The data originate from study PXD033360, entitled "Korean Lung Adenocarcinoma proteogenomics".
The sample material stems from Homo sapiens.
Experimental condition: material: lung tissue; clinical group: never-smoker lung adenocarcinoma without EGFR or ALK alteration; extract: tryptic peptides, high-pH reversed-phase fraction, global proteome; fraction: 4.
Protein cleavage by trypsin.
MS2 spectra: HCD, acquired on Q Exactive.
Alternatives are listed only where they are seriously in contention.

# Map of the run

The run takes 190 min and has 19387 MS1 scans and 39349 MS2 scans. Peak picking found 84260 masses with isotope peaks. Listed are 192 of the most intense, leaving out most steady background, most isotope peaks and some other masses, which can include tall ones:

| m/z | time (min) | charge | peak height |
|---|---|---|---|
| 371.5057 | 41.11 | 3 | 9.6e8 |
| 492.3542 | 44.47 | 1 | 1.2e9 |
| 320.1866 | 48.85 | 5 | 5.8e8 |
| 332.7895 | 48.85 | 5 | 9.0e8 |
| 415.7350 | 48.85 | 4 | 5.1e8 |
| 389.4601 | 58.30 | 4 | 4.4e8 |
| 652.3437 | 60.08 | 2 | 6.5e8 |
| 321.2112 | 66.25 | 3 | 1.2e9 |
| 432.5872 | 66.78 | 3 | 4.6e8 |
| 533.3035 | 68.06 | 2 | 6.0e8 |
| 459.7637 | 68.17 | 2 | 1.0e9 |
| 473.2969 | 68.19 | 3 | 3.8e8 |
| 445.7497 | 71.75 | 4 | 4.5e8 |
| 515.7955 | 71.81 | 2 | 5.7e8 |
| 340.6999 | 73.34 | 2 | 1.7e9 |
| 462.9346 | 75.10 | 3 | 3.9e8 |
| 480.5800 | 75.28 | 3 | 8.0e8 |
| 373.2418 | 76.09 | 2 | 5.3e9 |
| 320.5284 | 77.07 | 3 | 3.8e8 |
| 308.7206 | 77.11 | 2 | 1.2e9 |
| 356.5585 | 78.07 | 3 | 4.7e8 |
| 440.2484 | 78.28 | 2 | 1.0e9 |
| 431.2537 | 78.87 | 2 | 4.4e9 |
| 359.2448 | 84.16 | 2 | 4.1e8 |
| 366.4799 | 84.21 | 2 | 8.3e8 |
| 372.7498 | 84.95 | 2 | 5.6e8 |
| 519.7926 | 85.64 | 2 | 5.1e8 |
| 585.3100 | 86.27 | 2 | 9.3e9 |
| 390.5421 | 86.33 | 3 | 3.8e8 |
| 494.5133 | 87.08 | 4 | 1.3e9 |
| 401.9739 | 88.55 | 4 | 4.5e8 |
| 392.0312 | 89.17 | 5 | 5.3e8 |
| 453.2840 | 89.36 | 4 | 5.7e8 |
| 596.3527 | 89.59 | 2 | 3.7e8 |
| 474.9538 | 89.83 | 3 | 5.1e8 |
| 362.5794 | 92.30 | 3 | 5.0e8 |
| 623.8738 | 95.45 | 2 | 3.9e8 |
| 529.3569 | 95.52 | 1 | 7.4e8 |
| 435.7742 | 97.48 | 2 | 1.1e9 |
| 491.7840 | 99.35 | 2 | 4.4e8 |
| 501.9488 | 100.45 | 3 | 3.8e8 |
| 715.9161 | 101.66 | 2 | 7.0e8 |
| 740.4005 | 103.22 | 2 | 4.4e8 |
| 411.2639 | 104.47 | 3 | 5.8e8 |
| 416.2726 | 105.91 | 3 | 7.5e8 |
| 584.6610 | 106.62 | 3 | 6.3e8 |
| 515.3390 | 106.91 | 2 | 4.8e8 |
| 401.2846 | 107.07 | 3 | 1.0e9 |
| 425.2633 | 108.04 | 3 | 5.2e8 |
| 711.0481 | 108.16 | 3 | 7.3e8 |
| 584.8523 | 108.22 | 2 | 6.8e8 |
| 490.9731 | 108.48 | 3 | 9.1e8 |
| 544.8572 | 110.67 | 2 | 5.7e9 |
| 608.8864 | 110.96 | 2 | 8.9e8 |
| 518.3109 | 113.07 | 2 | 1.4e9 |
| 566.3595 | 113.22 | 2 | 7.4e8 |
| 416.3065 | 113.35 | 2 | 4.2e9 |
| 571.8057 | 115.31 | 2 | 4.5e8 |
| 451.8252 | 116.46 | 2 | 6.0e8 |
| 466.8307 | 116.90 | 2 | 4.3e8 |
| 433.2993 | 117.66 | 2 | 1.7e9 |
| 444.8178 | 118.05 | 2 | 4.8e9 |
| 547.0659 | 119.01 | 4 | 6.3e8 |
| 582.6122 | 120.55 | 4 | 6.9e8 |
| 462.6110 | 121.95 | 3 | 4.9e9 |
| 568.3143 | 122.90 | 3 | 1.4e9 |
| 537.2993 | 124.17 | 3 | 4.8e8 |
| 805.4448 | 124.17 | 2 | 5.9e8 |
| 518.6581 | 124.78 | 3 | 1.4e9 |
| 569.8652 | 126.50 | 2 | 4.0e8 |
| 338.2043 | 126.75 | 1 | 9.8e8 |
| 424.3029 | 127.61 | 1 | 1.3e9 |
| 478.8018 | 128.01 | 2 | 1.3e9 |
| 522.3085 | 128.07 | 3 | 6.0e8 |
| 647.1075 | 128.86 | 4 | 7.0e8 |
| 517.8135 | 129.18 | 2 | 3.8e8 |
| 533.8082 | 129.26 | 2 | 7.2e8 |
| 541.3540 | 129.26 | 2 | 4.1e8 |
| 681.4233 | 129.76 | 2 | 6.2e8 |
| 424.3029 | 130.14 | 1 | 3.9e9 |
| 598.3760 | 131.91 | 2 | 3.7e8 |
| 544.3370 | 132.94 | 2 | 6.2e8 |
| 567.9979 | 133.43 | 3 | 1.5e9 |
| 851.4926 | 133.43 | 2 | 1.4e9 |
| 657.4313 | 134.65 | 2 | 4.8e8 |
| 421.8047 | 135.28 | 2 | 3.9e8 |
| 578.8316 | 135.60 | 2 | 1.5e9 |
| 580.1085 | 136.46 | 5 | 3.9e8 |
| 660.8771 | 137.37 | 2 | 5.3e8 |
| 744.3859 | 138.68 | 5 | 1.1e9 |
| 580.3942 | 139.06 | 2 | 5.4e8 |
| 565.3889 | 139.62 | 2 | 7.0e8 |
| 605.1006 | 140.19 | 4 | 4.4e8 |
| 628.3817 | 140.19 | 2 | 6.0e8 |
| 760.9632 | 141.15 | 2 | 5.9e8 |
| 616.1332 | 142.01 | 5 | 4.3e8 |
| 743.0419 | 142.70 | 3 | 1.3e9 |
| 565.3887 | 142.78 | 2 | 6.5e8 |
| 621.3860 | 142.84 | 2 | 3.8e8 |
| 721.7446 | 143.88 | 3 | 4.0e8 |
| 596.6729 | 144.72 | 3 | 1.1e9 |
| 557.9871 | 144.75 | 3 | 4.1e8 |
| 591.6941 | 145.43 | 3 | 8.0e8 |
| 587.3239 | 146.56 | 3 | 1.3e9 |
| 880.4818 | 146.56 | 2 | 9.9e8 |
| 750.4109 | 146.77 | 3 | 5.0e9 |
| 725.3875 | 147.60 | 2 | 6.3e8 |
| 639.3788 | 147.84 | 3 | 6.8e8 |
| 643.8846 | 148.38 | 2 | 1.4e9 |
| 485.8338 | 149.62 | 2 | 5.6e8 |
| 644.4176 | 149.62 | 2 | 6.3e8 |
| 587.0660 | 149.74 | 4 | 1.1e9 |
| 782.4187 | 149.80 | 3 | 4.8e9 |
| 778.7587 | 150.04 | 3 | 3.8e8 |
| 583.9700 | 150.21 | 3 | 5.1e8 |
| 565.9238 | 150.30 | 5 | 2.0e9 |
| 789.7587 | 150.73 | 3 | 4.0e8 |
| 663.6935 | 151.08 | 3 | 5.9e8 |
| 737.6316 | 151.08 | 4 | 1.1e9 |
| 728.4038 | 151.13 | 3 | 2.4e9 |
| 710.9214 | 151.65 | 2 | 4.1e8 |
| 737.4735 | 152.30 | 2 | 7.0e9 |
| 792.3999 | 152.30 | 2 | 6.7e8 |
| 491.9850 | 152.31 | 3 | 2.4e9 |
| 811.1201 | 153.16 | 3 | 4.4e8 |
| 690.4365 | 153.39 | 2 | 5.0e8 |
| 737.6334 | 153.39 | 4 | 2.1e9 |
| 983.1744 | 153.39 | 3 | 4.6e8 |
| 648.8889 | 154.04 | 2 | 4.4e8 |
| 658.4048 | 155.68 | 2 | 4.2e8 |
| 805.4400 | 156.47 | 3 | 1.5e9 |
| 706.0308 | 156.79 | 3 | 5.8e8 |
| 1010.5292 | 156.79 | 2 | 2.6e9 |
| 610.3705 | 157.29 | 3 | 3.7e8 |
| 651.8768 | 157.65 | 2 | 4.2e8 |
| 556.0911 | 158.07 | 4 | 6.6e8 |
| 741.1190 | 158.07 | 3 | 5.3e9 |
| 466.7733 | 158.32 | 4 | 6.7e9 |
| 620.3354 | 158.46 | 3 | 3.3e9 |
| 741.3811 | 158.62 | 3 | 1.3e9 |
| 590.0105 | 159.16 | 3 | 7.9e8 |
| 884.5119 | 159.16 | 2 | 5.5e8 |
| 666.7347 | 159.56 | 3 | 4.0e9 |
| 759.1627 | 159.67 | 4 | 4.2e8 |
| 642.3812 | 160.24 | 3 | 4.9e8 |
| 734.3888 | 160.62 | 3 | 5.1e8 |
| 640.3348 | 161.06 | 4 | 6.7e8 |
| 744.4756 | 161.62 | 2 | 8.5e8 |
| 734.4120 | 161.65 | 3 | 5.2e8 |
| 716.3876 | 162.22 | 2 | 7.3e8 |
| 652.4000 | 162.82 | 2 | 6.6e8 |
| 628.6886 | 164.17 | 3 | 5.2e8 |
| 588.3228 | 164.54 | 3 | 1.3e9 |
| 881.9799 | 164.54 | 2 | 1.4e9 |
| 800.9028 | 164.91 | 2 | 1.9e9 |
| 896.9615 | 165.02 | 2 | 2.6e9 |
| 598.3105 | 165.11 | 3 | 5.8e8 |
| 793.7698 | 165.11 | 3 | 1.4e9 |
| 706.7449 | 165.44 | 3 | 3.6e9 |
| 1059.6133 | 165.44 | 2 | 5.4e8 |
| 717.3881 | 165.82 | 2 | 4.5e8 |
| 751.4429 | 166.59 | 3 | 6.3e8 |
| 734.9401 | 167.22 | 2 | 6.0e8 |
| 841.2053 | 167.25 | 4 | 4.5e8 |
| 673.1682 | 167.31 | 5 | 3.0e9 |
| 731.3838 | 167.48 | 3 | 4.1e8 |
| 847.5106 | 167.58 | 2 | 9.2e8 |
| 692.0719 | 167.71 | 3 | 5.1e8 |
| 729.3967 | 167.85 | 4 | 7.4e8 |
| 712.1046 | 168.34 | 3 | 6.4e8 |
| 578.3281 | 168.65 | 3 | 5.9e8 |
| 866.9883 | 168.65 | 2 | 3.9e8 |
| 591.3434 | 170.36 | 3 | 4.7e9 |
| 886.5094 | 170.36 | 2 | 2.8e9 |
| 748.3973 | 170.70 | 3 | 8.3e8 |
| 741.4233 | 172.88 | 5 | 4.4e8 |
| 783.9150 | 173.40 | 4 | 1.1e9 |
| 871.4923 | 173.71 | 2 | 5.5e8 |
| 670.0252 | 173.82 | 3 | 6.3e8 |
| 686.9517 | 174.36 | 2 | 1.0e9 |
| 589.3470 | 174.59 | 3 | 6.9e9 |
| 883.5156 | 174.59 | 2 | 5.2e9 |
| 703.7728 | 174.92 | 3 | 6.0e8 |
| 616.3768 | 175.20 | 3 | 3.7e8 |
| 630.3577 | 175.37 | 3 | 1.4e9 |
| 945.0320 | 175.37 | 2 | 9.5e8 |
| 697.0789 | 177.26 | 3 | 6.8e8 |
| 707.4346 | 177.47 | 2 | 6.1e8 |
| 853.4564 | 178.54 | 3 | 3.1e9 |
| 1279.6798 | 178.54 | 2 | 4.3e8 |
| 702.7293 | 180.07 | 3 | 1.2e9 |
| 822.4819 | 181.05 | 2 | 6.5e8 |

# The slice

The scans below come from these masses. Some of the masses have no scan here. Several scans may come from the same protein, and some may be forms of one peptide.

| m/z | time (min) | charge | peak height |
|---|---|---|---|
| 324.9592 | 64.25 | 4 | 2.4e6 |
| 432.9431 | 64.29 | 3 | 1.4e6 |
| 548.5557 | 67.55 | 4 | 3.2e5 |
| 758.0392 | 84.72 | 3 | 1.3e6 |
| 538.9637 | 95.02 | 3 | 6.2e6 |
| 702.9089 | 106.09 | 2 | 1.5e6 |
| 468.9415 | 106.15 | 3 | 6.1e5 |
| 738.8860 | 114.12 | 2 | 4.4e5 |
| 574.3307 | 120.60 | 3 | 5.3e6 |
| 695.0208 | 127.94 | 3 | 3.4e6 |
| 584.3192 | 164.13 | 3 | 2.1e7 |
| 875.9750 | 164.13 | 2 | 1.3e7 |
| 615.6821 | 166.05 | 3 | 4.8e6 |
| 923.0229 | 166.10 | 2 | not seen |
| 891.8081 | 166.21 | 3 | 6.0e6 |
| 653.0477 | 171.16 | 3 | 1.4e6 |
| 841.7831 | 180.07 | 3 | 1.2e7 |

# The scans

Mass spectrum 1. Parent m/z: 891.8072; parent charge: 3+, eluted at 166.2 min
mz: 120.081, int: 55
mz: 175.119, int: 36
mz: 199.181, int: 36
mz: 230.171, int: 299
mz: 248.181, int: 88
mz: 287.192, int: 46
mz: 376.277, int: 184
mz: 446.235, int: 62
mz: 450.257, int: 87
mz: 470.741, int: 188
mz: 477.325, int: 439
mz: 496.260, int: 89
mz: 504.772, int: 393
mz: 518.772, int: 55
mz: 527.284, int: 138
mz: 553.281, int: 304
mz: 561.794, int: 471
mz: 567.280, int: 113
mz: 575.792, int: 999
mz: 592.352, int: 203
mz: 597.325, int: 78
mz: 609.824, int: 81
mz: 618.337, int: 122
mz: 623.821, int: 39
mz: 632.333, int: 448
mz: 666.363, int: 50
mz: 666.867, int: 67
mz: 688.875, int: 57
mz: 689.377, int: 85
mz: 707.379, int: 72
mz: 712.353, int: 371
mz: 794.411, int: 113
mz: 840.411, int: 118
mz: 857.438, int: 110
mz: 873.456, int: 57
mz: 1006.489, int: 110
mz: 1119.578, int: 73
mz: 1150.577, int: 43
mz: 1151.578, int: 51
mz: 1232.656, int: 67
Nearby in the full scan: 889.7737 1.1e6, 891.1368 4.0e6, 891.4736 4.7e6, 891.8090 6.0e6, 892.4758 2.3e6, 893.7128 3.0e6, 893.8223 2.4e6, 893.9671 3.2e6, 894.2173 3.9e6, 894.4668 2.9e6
Best hit: (+229.16)-GYFDQM(+15.99)LNLILLDPSDDTK(+229.16) with an M+1 precursor (probable)
Source protein: Epiplakin (EPPK1, P58107)
Annotated peaks:
y1 376.277
y2 477.325
y3 592.352
y4 707.379
y5 794.411
y6^2 446.235
y7 1006.489
y8 1119.578
y9 1232.656
b1 287.192
b2 450.257
b3 597.325
b4 712.353
b5 840.411
y6-18 873.456
b8-64 1150.577
Imm-F 120.081
intact tag 230.171
b8-64 13C 1151.578

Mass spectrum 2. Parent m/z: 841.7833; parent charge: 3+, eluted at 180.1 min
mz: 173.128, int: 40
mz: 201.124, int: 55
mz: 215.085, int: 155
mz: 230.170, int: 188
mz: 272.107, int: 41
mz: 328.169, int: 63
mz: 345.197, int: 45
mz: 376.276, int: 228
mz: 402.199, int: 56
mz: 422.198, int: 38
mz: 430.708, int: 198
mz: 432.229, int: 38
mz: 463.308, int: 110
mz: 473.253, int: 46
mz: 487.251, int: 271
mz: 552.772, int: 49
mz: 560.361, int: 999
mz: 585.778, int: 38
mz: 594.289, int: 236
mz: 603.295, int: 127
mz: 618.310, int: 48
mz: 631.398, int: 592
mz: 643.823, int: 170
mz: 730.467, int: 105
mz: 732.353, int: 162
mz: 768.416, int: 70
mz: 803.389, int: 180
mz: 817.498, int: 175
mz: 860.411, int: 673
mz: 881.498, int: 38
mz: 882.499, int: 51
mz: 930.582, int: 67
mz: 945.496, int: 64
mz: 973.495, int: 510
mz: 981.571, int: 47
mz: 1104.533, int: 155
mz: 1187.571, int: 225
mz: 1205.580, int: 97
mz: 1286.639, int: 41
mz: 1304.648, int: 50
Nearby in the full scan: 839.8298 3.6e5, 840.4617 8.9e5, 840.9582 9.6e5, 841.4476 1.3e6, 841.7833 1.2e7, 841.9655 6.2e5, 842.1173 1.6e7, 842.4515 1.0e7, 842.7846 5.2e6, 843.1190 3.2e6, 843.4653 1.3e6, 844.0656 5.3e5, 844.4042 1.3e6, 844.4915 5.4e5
Best hit: (+229.16)-DSWNAGIMTVMSALSVAPSK(+229.16) (confident)
Source protein: MICOS complex subunit MIC13 (MICOS13, Q5XKP0)
Annotated peaks:
y1 376.276
y2 463.308
y3 560.361
y4 631.398
y5 730.467
y6 817.498
y7 930.582
b1 345.197
b2 432.229
b3 618.310
b4 732.353
b5 803.389
b6 860.411
b7 973.495
b8 1104.533
b9 1205.580
b10 1304.648
b9-18 1187.571
b10-18 1286.639
a7 945.496
int. TV-28 173.128
int. TV 201.124
intact tag 230.170

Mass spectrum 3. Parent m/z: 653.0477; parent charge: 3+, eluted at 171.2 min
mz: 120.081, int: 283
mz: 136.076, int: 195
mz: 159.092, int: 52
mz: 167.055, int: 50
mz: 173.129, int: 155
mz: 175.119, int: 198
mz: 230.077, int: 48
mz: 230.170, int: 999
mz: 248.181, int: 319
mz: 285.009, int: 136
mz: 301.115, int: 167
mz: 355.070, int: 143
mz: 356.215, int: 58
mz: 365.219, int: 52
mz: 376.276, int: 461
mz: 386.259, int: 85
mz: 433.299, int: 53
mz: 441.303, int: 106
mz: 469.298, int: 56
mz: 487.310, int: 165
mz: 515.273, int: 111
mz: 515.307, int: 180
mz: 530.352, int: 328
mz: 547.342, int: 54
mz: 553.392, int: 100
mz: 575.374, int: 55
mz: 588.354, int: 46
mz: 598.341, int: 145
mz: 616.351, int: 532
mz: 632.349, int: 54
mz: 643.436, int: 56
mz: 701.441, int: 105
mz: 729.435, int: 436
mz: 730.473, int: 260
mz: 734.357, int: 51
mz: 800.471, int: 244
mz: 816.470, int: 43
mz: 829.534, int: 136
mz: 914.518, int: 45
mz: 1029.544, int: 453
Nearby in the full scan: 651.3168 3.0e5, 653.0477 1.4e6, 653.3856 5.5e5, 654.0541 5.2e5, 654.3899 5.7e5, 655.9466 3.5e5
Best hit: (+229.16)-GVETIANDVVSLAT(-18.01)K(+229.16) (probable)
Source protein: Dihydrolipoyllysine-residue acetyltransferase component of pyruvate dehydrogenase complex, mitochondrial (DLAT, P10515)
Annotated peaks:
y1 376.276
y3 530.352
y4 643.436
y5 730.473
y6 829.534
b2 386.259
b3 515.307
b4 616.351
b5 729.435
b6 800.471
b7 914.518
b8 1029.544
y2-18 441.303
b4-18 598.341
a3 487.310
a4 588.354
a5 701.441
int. ND 230.077
int. AND 301.115
intact tag 230.170

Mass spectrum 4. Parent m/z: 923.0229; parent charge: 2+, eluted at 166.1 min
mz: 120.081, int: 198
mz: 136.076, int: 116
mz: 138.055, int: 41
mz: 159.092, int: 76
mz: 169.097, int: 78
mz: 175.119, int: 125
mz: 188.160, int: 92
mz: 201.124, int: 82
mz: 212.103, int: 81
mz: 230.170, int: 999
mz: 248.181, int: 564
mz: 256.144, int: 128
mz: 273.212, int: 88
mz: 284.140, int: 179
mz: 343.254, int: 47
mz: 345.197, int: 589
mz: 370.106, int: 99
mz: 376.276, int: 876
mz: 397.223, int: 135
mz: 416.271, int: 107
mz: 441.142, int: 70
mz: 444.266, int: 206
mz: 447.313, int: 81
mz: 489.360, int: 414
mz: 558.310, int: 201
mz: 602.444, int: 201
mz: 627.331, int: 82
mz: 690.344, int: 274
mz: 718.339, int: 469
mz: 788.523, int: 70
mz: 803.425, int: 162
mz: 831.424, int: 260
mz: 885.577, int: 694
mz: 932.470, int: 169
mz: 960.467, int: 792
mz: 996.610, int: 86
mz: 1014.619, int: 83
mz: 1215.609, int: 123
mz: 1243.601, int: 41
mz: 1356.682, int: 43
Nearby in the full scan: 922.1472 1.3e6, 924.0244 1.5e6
Best hit: (+229.16)-DVNC(+57.02)LEPWLIK(+229.16) (confident)
Source protein: 3'-5' RNA helicase YTHDC2 (YTHDC2, Q9H6S0)
Annotated peaks:
y1 376.276
y2 489.360
y3 602.444
y4 788.523
y5 885.577
y6 1014.619
b1 345.197
b2 444.266
b3 558.310
b4 718.339
b5 831.424
b6 960.467
b8 1243.601
b9 1356.682
y6-18 996.610
a2 416.271
a4 690.344
a5 803.425
a6 932.470
a8 1215.609
int. PW-28 256.144
int. PW 284.140
int. PWL 397.223
Imm-W 159.092
intact tag 230.170

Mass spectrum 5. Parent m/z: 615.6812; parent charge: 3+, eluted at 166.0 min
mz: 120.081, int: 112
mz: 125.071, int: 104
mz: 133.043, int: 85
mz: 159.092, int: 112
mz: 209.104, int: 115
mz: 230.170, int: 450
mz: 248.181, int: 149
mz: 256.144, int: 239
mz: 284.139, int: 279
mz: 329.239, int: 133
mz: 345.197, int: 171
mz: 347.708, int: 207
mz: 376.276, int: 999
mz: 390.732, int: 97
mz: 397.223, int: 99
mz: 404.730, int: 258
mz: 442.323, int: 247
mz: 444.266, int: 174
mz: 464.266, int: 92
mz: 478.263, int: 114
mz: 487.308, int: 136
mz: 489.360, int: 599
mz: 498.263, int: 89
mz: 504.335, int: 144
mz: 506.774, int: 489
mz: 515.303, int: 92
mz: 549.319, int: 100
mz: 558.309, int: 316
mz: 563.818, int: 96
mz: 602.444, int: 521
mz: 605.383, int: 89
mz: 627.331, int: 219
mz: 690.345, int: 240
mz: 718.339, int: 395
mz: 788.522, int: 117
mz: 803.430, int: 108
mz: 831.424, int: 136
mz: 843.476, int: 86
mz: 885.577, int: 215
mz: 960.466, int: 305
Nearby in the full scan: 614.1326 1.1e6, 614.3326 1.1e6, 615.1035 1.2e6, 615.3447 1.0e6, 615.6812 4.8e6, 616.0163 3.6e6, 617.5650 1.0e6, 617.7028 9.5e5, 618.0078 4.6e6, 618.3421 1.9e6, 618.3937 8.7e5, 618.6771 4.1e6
Same neutral mass as scan 4, at another charge and at about the same time. Recurring here: that scan's b4, b5, b6, y1, y2, y3, y4 and y5.
Best hit: (+229.16)-DVNC(+57.02)LEPWLIK(+229.16) (confident)
Source protein: 3'-5' RNA helicase YTHDC2 (YTHDC2, Q9H6S0)
Annotated peaks:
y1 376.276
y2 489.360
y3 602.444
y4 788.522
y5 885.577
b1 345.197
b2 444.266
b3 558.309
b4 718.339
b5 831.424
b6 960.466
a4 690.345
a5 803.430
int. PW-28 256.144
int. PW 284.139
int. PWL 397.223
Imm-C(cam) 133.043
Imm-W 159.092
intact tag 230.170

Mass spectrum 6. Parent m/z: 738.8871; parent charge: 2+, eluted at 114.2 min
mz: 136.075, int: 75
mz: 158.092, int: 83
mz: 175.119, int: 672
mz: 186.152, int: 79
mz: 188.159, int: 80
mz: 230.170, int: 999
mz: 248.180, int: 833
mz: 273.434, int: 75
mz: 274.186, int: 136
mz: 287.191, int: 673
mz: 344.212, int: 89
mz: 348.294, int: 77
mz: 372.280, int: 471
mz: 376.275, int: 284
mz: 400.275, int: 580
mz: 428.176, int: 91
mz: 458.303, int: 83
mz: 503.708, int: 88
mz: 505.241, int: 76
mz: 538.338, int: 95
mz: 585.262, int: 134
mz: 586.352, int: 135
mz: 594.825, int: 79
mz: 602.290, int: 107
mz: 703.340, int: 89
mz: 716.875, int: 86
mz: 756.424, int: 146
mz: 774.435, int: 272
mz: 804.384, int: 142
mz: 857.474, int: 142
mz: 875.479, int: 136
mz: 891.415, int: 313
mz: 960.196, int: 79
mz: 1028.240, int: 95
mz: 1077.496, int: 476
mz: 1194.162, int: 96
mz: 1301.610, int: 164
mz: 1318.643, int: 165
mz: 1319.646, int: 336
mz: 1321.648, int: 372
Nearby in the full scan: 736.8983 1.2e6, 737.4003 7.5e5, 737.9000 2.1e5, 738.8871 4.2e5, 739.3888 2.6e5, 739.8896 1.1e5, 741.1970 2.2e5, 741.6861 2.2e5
Best hit: (+229.16)-GIWSTTPSNER (confident)
Source protein: 3'-5' RNA helicase YTHDC2 (YTHDC2, Q9H6S0)
Annotated peaks:
y1 175.119
y4 505.241
y5 602.290
y6 703.340
y7 804.384
y8 891.415
y9 1077.496
b1 287.191
b2 400.275
b3 586.352
b5 774.435
b6 875.479
y1-17 158.092
y5-17 585.262
b5-18 756.424
b6-18 857.474
a2 372.280
int. PSNE 428.176
intact tag 230.170

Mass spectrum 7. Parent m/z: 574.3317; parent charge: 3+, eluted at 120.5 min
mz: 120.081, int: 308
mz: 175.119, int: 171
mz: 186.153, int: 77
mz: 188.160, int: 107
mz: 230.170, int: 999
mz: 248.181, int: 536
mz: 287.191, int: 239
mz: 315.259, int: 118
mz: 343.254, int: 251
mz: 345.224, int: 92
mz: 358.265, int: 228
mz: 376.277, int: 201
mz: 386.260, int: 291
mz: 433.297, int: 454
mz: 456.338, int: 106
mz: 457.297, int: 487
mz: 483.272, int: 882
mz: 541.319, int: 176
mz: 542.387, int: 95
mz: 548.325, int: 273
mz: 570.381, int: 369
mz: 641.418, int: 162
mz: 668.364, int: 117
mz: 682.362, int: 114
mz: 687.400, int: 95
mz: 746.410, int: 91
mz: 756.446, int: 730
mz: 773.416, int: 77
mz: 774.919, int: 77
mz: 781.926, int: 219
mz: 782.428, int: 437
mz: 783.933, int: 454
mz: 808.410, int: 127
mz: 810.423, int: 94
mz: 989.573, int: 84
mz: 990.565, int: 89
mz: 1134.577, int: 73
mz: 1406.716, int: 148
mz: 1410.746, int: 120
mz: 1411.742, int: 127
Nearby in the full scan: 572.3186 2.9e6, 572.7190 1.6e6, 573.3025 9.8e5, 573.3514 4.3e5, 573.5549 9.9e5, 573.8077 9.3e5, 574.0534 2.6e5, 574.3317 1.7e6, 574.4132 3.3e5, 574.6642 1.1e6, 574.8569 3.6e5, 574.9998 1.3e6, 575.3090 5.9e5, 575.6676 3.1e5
Best hit: (+229.16)-GVALADFNRDGK(+229.16) (confident)
Source protein: Cartilage acidic protein 1 (CRTAC1, Q9NQ79)
Annotated peaks:
y1 376.277
y2 433.297
y3 548.325
y6^2 483.272
y10^2 668.364
b1 287.191
b2 386.260
b3 457.297
b4 570.381
b5 641.418
b6 756.446
y4-17 687.400
y8-17 1134.577
a2 358.265
a4 542.387
Imm-F 120.081
intact tag 230.170

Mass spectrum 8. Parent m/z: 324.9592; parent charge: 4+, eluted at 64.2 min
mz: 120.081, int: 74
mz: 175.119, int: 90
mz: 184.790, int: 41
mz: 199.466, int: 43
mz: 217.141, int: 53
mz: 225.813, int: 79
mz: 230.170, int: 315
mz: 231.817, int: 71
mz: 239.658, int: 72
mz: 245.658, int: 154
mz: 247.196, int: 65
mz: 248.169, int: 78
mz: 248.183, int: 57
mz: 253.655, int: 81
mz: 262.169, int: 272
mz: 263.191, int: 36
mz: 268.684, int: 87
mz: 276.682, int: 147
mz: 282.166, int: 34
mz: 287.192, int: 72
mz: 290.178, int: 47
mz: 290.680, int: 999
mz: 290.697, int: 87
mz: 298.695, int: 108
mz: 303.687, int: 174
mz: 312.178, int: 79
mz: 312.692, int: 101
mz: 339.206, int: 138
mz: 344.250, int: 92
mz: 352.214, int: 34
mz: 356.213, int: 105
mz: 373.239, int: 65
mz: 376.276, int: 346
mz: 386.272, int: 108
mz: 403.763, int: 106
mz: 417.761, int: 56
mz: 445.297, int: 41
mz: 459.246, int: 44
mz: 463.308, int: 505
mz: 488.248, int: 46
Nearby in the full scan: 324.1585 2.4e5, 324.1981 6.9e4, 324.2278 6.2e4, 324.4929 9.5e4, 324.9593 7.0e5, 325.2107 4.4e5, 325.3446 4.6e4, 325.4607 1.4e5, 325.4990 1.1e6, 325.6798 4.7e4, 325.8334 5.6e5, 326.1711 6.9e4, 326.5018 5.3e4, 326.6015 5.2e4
Best hit: (+229.16)-RHTPLSK(+229.16) (confident)
Source protein: Small ubiquitin-related modifier 3 (SUMO3, P55854) (or a close relative)
Annotated peaks:
y1 376.276
y2 463.308
b1 386.272
b2^2 262.169
b3^2 312.692
b5^2 417.761
y2-18 445.297
b2-17^2 253.655
b3-18^2 303.687
b4-18^2 352.214
intact tag 230.170

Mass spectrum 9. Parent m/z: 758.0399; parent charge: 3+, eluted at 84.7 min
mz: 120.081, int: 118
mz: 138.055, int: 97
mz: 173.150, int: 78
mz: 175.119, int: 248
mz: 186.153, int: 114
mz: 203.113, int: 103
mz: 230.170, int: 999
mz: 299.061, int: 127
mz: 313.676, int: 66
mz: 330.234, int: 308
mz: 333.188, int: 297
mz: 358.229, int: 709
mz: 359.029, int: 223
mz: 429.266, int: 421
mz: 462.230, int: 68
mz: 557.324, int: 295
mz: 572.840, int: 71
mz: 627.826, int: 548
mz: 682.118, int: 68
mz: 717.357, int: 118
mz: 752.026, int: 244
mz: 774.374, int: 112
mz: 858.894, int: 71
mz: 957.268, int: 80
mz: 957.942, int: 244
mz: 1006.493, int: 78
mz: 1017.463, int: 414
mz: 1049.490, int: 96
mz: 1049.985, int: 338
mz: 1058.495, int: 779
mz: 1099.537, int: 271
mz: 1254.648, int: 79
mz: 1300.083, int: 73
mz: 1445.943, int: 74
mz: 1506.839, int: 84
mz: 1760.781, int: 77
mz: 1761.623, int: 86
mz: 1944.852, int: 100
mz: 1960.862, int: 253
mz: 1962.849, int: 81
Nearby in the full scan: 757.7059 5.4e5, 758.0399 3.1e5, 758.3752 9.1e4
Best hit: (+229.16)-QAQC(+57.02)GQDFQC(+57.02)K(+229.16)ETGR with an M+1 precursor (confident)
Source protein: Complement component C8 alpha chain (C8A, P07357)
Annotated peaks:
y1 175.119
y3 333.188
y4 462.230
y8 1254.648
y8^2 627.826
b1 358.229
b2 429.266
b3 557.324
b4 717.357
b5 774.374
b7 1017.463
a1 330.234
parent-17^3 752.026
Imm-F 120.081
intact tag 230.170

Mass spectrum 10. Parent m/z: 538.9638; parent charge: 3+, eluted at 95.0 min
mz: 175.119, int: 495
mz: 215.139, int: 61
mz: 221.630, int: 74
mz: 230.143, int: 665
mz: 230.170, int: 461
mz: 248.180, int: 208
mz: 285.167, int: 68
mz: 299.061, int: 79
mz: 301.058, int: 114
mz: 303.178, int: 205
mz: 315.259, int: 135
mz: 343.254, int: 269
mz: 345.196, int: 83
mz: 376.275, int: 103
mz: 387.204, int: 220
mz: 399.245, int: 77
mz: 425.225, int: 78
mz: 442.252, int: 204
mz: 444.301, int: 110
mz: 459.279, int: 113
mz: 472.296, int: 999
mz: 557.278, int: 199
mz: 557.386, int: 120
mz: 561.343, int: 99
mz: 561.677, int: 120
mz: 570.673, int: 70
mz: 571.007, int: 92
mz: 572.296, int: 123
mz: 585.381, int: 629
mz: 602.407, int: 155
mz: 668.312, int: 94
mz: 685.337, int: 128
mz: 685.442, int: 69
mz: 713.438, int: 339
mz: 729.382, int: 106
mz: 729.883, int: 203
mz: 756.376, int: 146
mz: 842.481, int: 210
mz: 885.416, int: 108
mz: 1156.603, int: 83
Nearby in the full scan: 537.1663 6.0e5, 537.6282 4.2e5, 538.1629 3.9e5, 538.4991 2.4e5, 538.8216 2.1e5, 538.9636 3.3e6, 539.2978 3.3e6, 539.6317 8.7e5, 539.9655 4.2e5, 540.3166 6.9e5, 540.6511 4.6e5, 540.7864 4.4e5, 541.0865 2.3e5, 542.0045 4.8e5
Best hit: (+229.16)-LELQEAQDQRR (confident)
Source protein: CAP-Gly domain-containing linker protein 2 (CLIP2, Q9UDT6)
Annotated peaks:
y1 175.119
y3 459.279
y3^2 230.143
y6^2 387.204
y9^2 572.296
b1 343.254
b2 472.296
b3 585.381
b4 713.438
b5 842.481
b8 1156.603
y3-17 442.252
y3-17^2 221.630
y4-17 557.278
y5-17 685.337
y6-17 756.376
y7-17 885.416
a1 315.259
a2 444.301
a3 557.386
a4 685.442
int. QR 285.167
intact tag 230.170

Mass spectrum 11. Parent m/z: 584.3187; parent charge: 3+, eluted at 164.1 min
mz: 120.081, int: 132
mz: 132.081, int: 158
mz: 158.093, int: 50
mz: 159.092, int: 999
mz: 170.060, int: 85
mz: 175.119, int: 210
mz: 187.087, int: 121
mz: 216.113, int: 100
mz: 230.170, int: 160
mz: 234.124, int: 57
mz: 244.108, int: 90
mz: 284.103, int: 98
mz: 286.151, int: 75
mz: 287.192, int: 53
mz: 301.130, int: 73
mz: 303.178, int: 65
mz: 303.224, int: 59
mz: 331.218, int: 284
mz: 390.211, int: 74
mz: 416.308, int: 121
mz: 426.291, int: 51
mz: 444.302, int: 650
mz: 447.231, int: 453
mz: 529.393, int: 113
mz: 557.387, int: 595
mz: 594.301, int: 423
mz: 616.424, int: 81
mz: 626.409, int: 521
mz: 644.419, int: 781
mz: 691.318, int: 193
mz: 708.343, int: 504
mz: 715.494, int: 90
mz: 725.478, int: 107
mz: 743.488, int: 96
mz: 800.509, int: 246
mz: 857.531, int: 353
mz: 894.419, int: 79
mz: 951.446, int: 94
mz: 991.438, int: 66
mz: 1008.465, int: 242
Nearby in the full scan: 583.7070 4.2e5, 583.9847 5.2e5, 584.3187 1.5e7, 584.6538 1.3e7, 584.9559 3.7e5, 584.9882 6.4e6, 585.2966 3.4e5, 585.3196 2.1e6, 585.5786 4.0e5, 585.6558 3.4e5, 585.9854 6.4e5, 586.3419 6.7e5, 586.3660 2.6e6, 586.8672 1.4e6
Best hit: (+229.16)-TLLSVGGWNFGSQR (confident)
Source protein: Chitinase-3-like protein 1 (CHI3L1, P36222)
Annotated peaks:
y1 175.119
y2 303.178
y3 390.211
y4 447.231
y5 594.301
y6 708.343
y7 894.419
y8 951.446
y9 1008.465
b1 331.218
b2 444.302
b3 557.387
b4 644.419
b5 743.488
b6 800.509
b7 857.531
y1-17 158.093
y2-17 286.151
y6-17 691.318
y9-17 991.438
b2-18 426.291
b4-18 626.409
b5-18 725.478
a1 303.224
a2 416.308
a3 529.393
a4 616.424
a5 715.494
int. GW-28 216.113
int. GW 244.108
int. WN 301.130
Imm-F 120.081
Imm-W 159.092
intact tag 230.170

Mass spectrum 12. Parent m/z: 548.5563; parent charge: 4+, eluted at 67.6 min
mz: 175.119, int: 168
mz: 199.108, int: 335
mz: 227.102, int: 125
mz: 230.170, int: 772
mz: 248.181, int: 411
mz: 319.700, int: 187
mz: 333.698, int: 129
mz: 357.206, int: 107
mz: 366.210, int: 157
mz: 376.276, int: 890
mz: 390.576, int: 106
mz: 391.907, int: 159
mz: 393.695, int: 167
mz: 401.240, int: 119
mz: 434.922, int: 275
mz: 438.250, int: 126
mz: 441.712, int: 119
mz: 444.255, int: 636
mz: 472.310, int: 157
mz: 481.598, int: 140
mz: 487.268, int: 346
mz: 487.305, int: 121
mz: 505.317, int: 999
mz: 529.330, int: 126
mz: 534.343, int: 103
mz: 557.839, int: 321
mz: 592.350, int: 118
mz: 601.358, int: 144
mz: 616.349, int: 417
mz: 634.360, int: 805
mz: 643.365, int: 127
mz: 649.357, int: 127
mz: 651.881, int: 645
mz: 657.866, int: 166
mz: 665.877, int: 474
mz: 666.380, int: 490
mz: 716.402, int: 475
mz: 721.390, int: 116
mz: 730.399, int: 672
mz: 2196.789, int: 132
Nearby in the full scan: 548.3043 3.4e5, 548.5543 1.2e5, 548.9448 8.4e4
Best hit: (+229.16)-RK(+229.16)AENGSEEPEEK(+229.16) with an M+1 precursor (confident)
Source protein: Pre-mRNA-processing factor 39 (PRPF39, Q86UA1)
Annotated peaks:
y1 376.276
y2 505.317
y3 634.360
y4^2 366.210
b4^2 472.310
b5^2 529.330
b6^2 557.839
b7^2 601.358
b7^3 401.240
b8^2 665.877
b8^3 444.255
b9^2 730.399
b9^3 487.268
y2-18 487.305
y3-18 616.349
y4-18^2 357.206
b7-18^2 592.350
b9-18^2 721.390
int. EP-28 199.108
int. EP 227.102
intact tag 230.170
b8^2 13C 666.380

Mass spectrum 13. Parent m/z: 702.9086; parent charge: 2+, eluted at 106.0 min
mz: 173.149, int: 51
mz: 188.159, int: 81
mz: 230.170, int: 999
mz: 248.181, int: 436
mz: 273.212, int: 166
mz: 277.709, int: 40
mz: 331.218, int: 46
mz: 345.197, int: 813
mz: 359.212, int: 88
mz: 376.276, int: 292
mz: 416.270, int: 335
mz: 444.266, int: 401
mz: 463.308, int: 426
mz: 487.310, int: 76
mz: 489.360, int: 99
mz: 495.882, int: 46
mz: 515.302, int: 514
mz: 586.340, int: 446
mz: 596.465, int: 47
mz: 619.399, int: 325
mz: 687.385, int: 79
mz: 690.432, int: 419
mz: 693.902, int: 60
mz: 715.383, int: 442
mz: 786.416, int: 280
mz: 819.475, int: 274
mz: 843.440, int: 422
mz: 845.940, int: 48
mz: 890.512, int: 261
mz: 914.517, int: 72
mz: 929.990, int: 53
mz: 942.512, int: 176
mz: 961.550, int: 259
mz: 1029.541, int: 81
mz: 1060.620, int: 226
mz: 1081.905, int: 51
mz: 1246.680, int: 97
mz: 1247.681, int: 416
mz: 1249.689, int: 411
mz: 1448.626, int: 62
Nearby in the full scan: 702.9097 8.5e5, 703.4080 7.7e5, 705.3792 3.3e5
Best hit: (+229.16)-DVAAEAGVSK(+229.16) (confident)
Source protein: Cartilage acidic protein 1 (CRTAC1, Q9NQ79)
Annotated peaks:
y1 376.276
y2 463.308
y4 619.399
y5 690.432
y6 819.475
y7 890.512
y8 961.550
y9 1060.620
b1 345.197
b2 444.266
b3 515.302
b4 586.340
b5 715.383
b6 786.416
b7 843.440
b8 942.512
b9 1029.541
a2 416.270
a3 487.310
a5 687.385
a8 914.517
parent-18^2 693.902
intact tag 230.170

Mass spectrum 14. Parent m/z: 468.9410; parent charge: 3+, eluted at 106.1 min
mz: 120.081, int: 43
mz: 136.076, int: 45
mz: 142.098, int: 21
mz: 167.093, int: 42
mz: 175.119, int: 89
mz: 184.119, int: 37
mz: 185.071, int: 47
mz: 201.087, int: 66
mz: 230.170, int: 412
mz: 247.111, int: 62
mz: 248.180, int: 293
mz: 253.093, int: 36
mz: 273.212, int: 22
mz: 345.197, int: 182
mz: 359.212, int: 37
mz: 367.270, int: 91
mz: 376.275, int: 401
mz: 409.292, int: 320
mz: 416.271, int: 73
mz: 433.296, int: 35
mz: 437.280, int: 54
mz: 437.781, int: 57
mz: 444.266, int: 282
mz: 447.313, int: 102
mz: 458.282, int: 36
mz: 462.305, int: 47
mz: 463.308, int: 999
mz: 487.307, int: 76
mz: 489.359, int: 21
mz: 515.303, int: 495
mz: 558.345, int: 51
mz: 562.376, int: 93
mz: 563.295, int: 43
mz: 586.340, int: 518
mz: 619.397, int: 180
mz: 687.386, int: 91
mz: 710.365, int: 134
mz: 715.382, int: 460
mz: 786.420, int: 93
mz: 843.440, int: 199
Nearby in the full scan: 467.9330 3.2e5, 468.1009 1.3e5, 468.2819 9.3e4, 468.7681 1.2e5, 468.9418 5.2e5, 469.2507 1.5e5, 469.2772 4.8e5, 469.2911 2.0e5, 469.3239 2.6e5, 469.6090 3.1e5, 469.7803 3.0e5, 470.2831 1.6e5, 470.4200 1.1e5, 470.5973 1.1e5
Same neutral mass as scan 13, at another charge and at about the same time. Recurring here: that scan's b3, b4, b5, b6, b7, y1, y2 and y4.
Best hit: (+229.16)-DVAAEAGVSK(+229.16) (confident)
Source protein: Cartilage acidic protein 1 (CRTAC1, Q9NQ79)
Annotated peaks:
y1 376.275
y2 463.308
y3 562.376
y4 619.397
b1 345.197
b2 444.266
b3 515.303
b4 586.340
b5 715.382
b6 786.420
b7 843.440
a2 416.271
a3 487.307
a4 558.345
a5 687.386
int. AE 201.087
intact tag 230.170

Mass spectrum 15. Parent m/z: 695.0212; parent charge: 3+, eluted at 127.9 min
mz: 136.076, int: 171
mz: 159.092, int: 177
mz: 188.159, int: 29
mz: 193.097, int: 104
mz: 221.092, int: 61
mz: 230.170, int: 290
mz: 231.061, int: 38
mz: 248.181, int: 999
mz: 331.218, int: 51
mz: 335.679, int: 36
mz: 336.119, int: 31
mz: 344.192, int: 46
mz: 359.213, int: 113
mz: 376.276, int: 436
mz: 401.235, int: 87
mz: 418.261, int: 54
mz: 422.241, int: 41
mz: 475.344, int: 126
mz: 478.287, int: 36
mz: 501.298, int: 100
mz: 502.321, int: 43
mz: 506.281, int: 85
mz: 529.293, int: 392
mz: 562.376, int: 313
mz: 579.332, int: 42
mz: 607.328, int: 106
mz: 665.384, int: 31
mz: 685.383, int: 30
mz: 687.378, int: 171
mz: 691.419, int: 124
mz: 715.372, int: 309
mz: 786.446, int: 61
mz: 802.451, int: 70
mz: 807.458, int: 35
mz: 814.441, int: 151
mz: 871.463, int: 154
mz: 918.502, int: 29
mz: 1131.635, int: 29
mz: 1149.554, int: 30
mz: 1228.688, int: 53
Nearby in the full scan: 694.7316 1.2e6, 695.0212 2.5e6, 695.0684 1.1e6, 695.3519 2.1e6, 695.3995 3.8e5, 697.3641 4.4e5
Best hit: (+229.16)-GNQWVGYDDQESVK(+229.16) (confident)
Source protein: Chitinase-3-like protein 1 (CHI3L1, P36222)
Annotated peaks:
y1 376.276
y2 475.344
y3 562.376
y4 691.419
b2 401.235
b3 529.293
b4 715.372
b5 814.441
b6 871.463
b8 1149.554
y5-17 802.451
a3 501.298
a4 687.378
a5 786.446
int. GY-28 193.097
int. GY 221.092
int. DD 231.061
int. GYD 336.119
Imm-Y 136.076
Imm-W 159.092
intact tag 230.170

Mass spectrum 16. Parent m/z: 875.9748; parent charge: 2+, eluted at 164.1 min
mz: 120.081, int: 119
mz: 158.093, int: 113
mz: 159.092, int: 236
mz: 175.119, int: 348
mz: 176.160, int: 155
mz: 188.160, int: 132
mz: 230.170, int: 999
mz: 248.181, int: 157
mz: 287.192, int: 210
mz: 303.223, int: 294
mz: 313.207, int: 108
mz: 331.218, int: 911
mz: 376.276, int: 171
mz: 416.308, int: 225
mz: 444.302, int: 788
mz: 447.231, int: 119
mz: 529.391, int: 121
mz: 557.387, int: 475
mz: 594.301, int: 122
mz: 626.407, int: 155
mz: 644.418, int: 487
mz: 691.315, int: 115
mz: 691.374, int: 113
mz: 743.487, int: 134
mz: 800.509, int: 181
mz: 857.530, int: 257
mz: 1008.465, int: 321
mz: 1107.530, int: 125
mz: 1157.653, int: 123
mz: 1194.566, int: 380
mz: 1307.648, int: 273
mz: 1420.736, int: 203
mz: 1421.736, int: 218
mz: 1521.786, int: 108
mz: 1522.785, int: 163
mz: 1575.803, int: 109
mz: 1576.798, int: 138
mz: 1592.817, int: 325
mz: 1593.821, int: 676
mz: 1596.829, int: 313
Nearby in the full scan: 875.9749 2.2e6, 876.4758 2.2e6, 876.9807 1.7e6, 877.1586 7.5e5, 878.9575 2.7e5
Same neutral mass as scan 11, at another charge and at about the same time. The peaks in common include scan 11's b4, b5, b6, b7, y1, y4, y5 and y9.
Best hit: (+229.16)-TLLSVGGWNFGSQR (confident)
Source protein: Chitinase-3-like protein 1 (CHI3L1, P36222)
Annotated peaks:
y1 175.119
y4 447.231
y5 594.301
y9 1008.465
y10 1107.530
y11 1194.566
y12 1307.648
y13 1420.736
b1 331.218
b2 444.302
b3 557.387
b4 644.418
b5 743.487
b6 800.509
b7 857.530
b9 1157.653
y1-17 158.093
y6-17 691.315
b4-18 626.407
a1 303.223
a2 416.308
a3 529.391
Imm-F 120.081
Imm-W 159.092
intact tag 230.170
y13 13C 1421.736

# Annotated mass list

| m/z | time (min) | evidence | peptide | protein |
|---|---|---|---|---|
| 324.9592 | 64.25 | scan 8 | (+229.16)-RHTPLSK(+229.16) | SUMO3 (or a close relative) |
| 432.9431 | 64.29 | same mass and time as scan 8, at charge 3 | (+229.16)-RHTPLSK(+229.16) | SUMO3 (or a close relative) |
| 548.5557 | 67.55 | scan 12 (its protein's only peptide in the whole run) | (+229.16)-RK(+229.16)AENGSEEPEEK(+229.16) with an M+1 precursor | PRPF39 (rests on one peptide) |
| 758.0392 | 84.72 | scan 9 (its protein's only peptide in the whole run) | (+229.16)-QAQC(+57.02)GQDFQC(+57.02)K(+229.16)ETGR with an M+1 precursor | C8A (rests on one peptide) |
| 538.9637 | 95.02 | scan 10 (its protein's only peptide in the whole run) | (+229.16)-LELQEAQDQRR | CLIP2 (rests on one peptide) |
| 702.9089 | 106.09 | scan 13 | (+229.16)-DVAAEAGVSK(+229.16) | CRTAC1 |
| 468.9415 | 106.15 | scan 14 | (+229.16)-DVAAEAGVSK(+229.16) | CRTAC1 |
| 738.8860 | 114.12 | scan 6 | (+229.16)-GIWSTTPSNER | YTHDC2 |
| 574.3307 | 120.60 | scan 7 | (+229.16)-GVALADFNRDGK(+229.16) | CRTAC1 |
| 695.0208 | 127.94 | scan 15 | (+229.16)-GNQWVGYDDQESVK(+229.16) | CHI3L1 |
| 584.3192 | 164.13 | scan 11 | (+229.16)-TLLSVGGWNFGSQR | CHI3L1 |
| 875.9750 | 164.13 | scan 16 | (+229.16)-TLLSVGGWNFGSQR | CHI3L1 |
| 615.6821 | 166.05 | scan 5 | (+229.16)-DVNC(+57.02)LEPWLIK(+229.16) | YTHDC2 |
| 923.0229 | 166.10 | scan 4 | (+229.16)-DVNC(+57.02)LEPWLIK(+229.16) | YTHDC2 |
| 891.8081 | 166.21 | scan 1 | (+229.16)-GYFDQM(+15.99)LNLILLDPSDDTK(+229.16) with an M+1 precursor | EPPK1 |
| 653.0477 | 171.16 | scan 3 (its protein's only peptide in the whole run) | (+229.16)-GVETIANDVVSLAT(-18.01)K(+229.16) | DLAT (rests on one peptide) |
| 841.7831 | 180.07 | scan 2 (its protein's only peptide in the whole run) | (+229.16)-DSWNAGIMTVMSALSVAPSK(+229.16) | MICOS13 (rests on one peptide) |

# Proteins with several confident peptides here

- Scans 4, 5 and 6: 2 peptides of 3'-5' RNA helicase YTHDC2 (YTHDC2, Q9H6S0). These scans cover residues 457-467 and 1308-1318 of its 1430 residues.
- Scans 7, 13 and 14: 2 peptides of Cartilage acidic protein 1 (CRTAC1, Q9NQ79). These scans cover residues 227-236 and 294-305 of its 661 residues.
- Scans 11, 15 and 16: 2 peptides of Chitinase-3-like protein 1 (CHI3L1, P36222). These scans cover residues 92-105 and 322-335 of its 383 residues.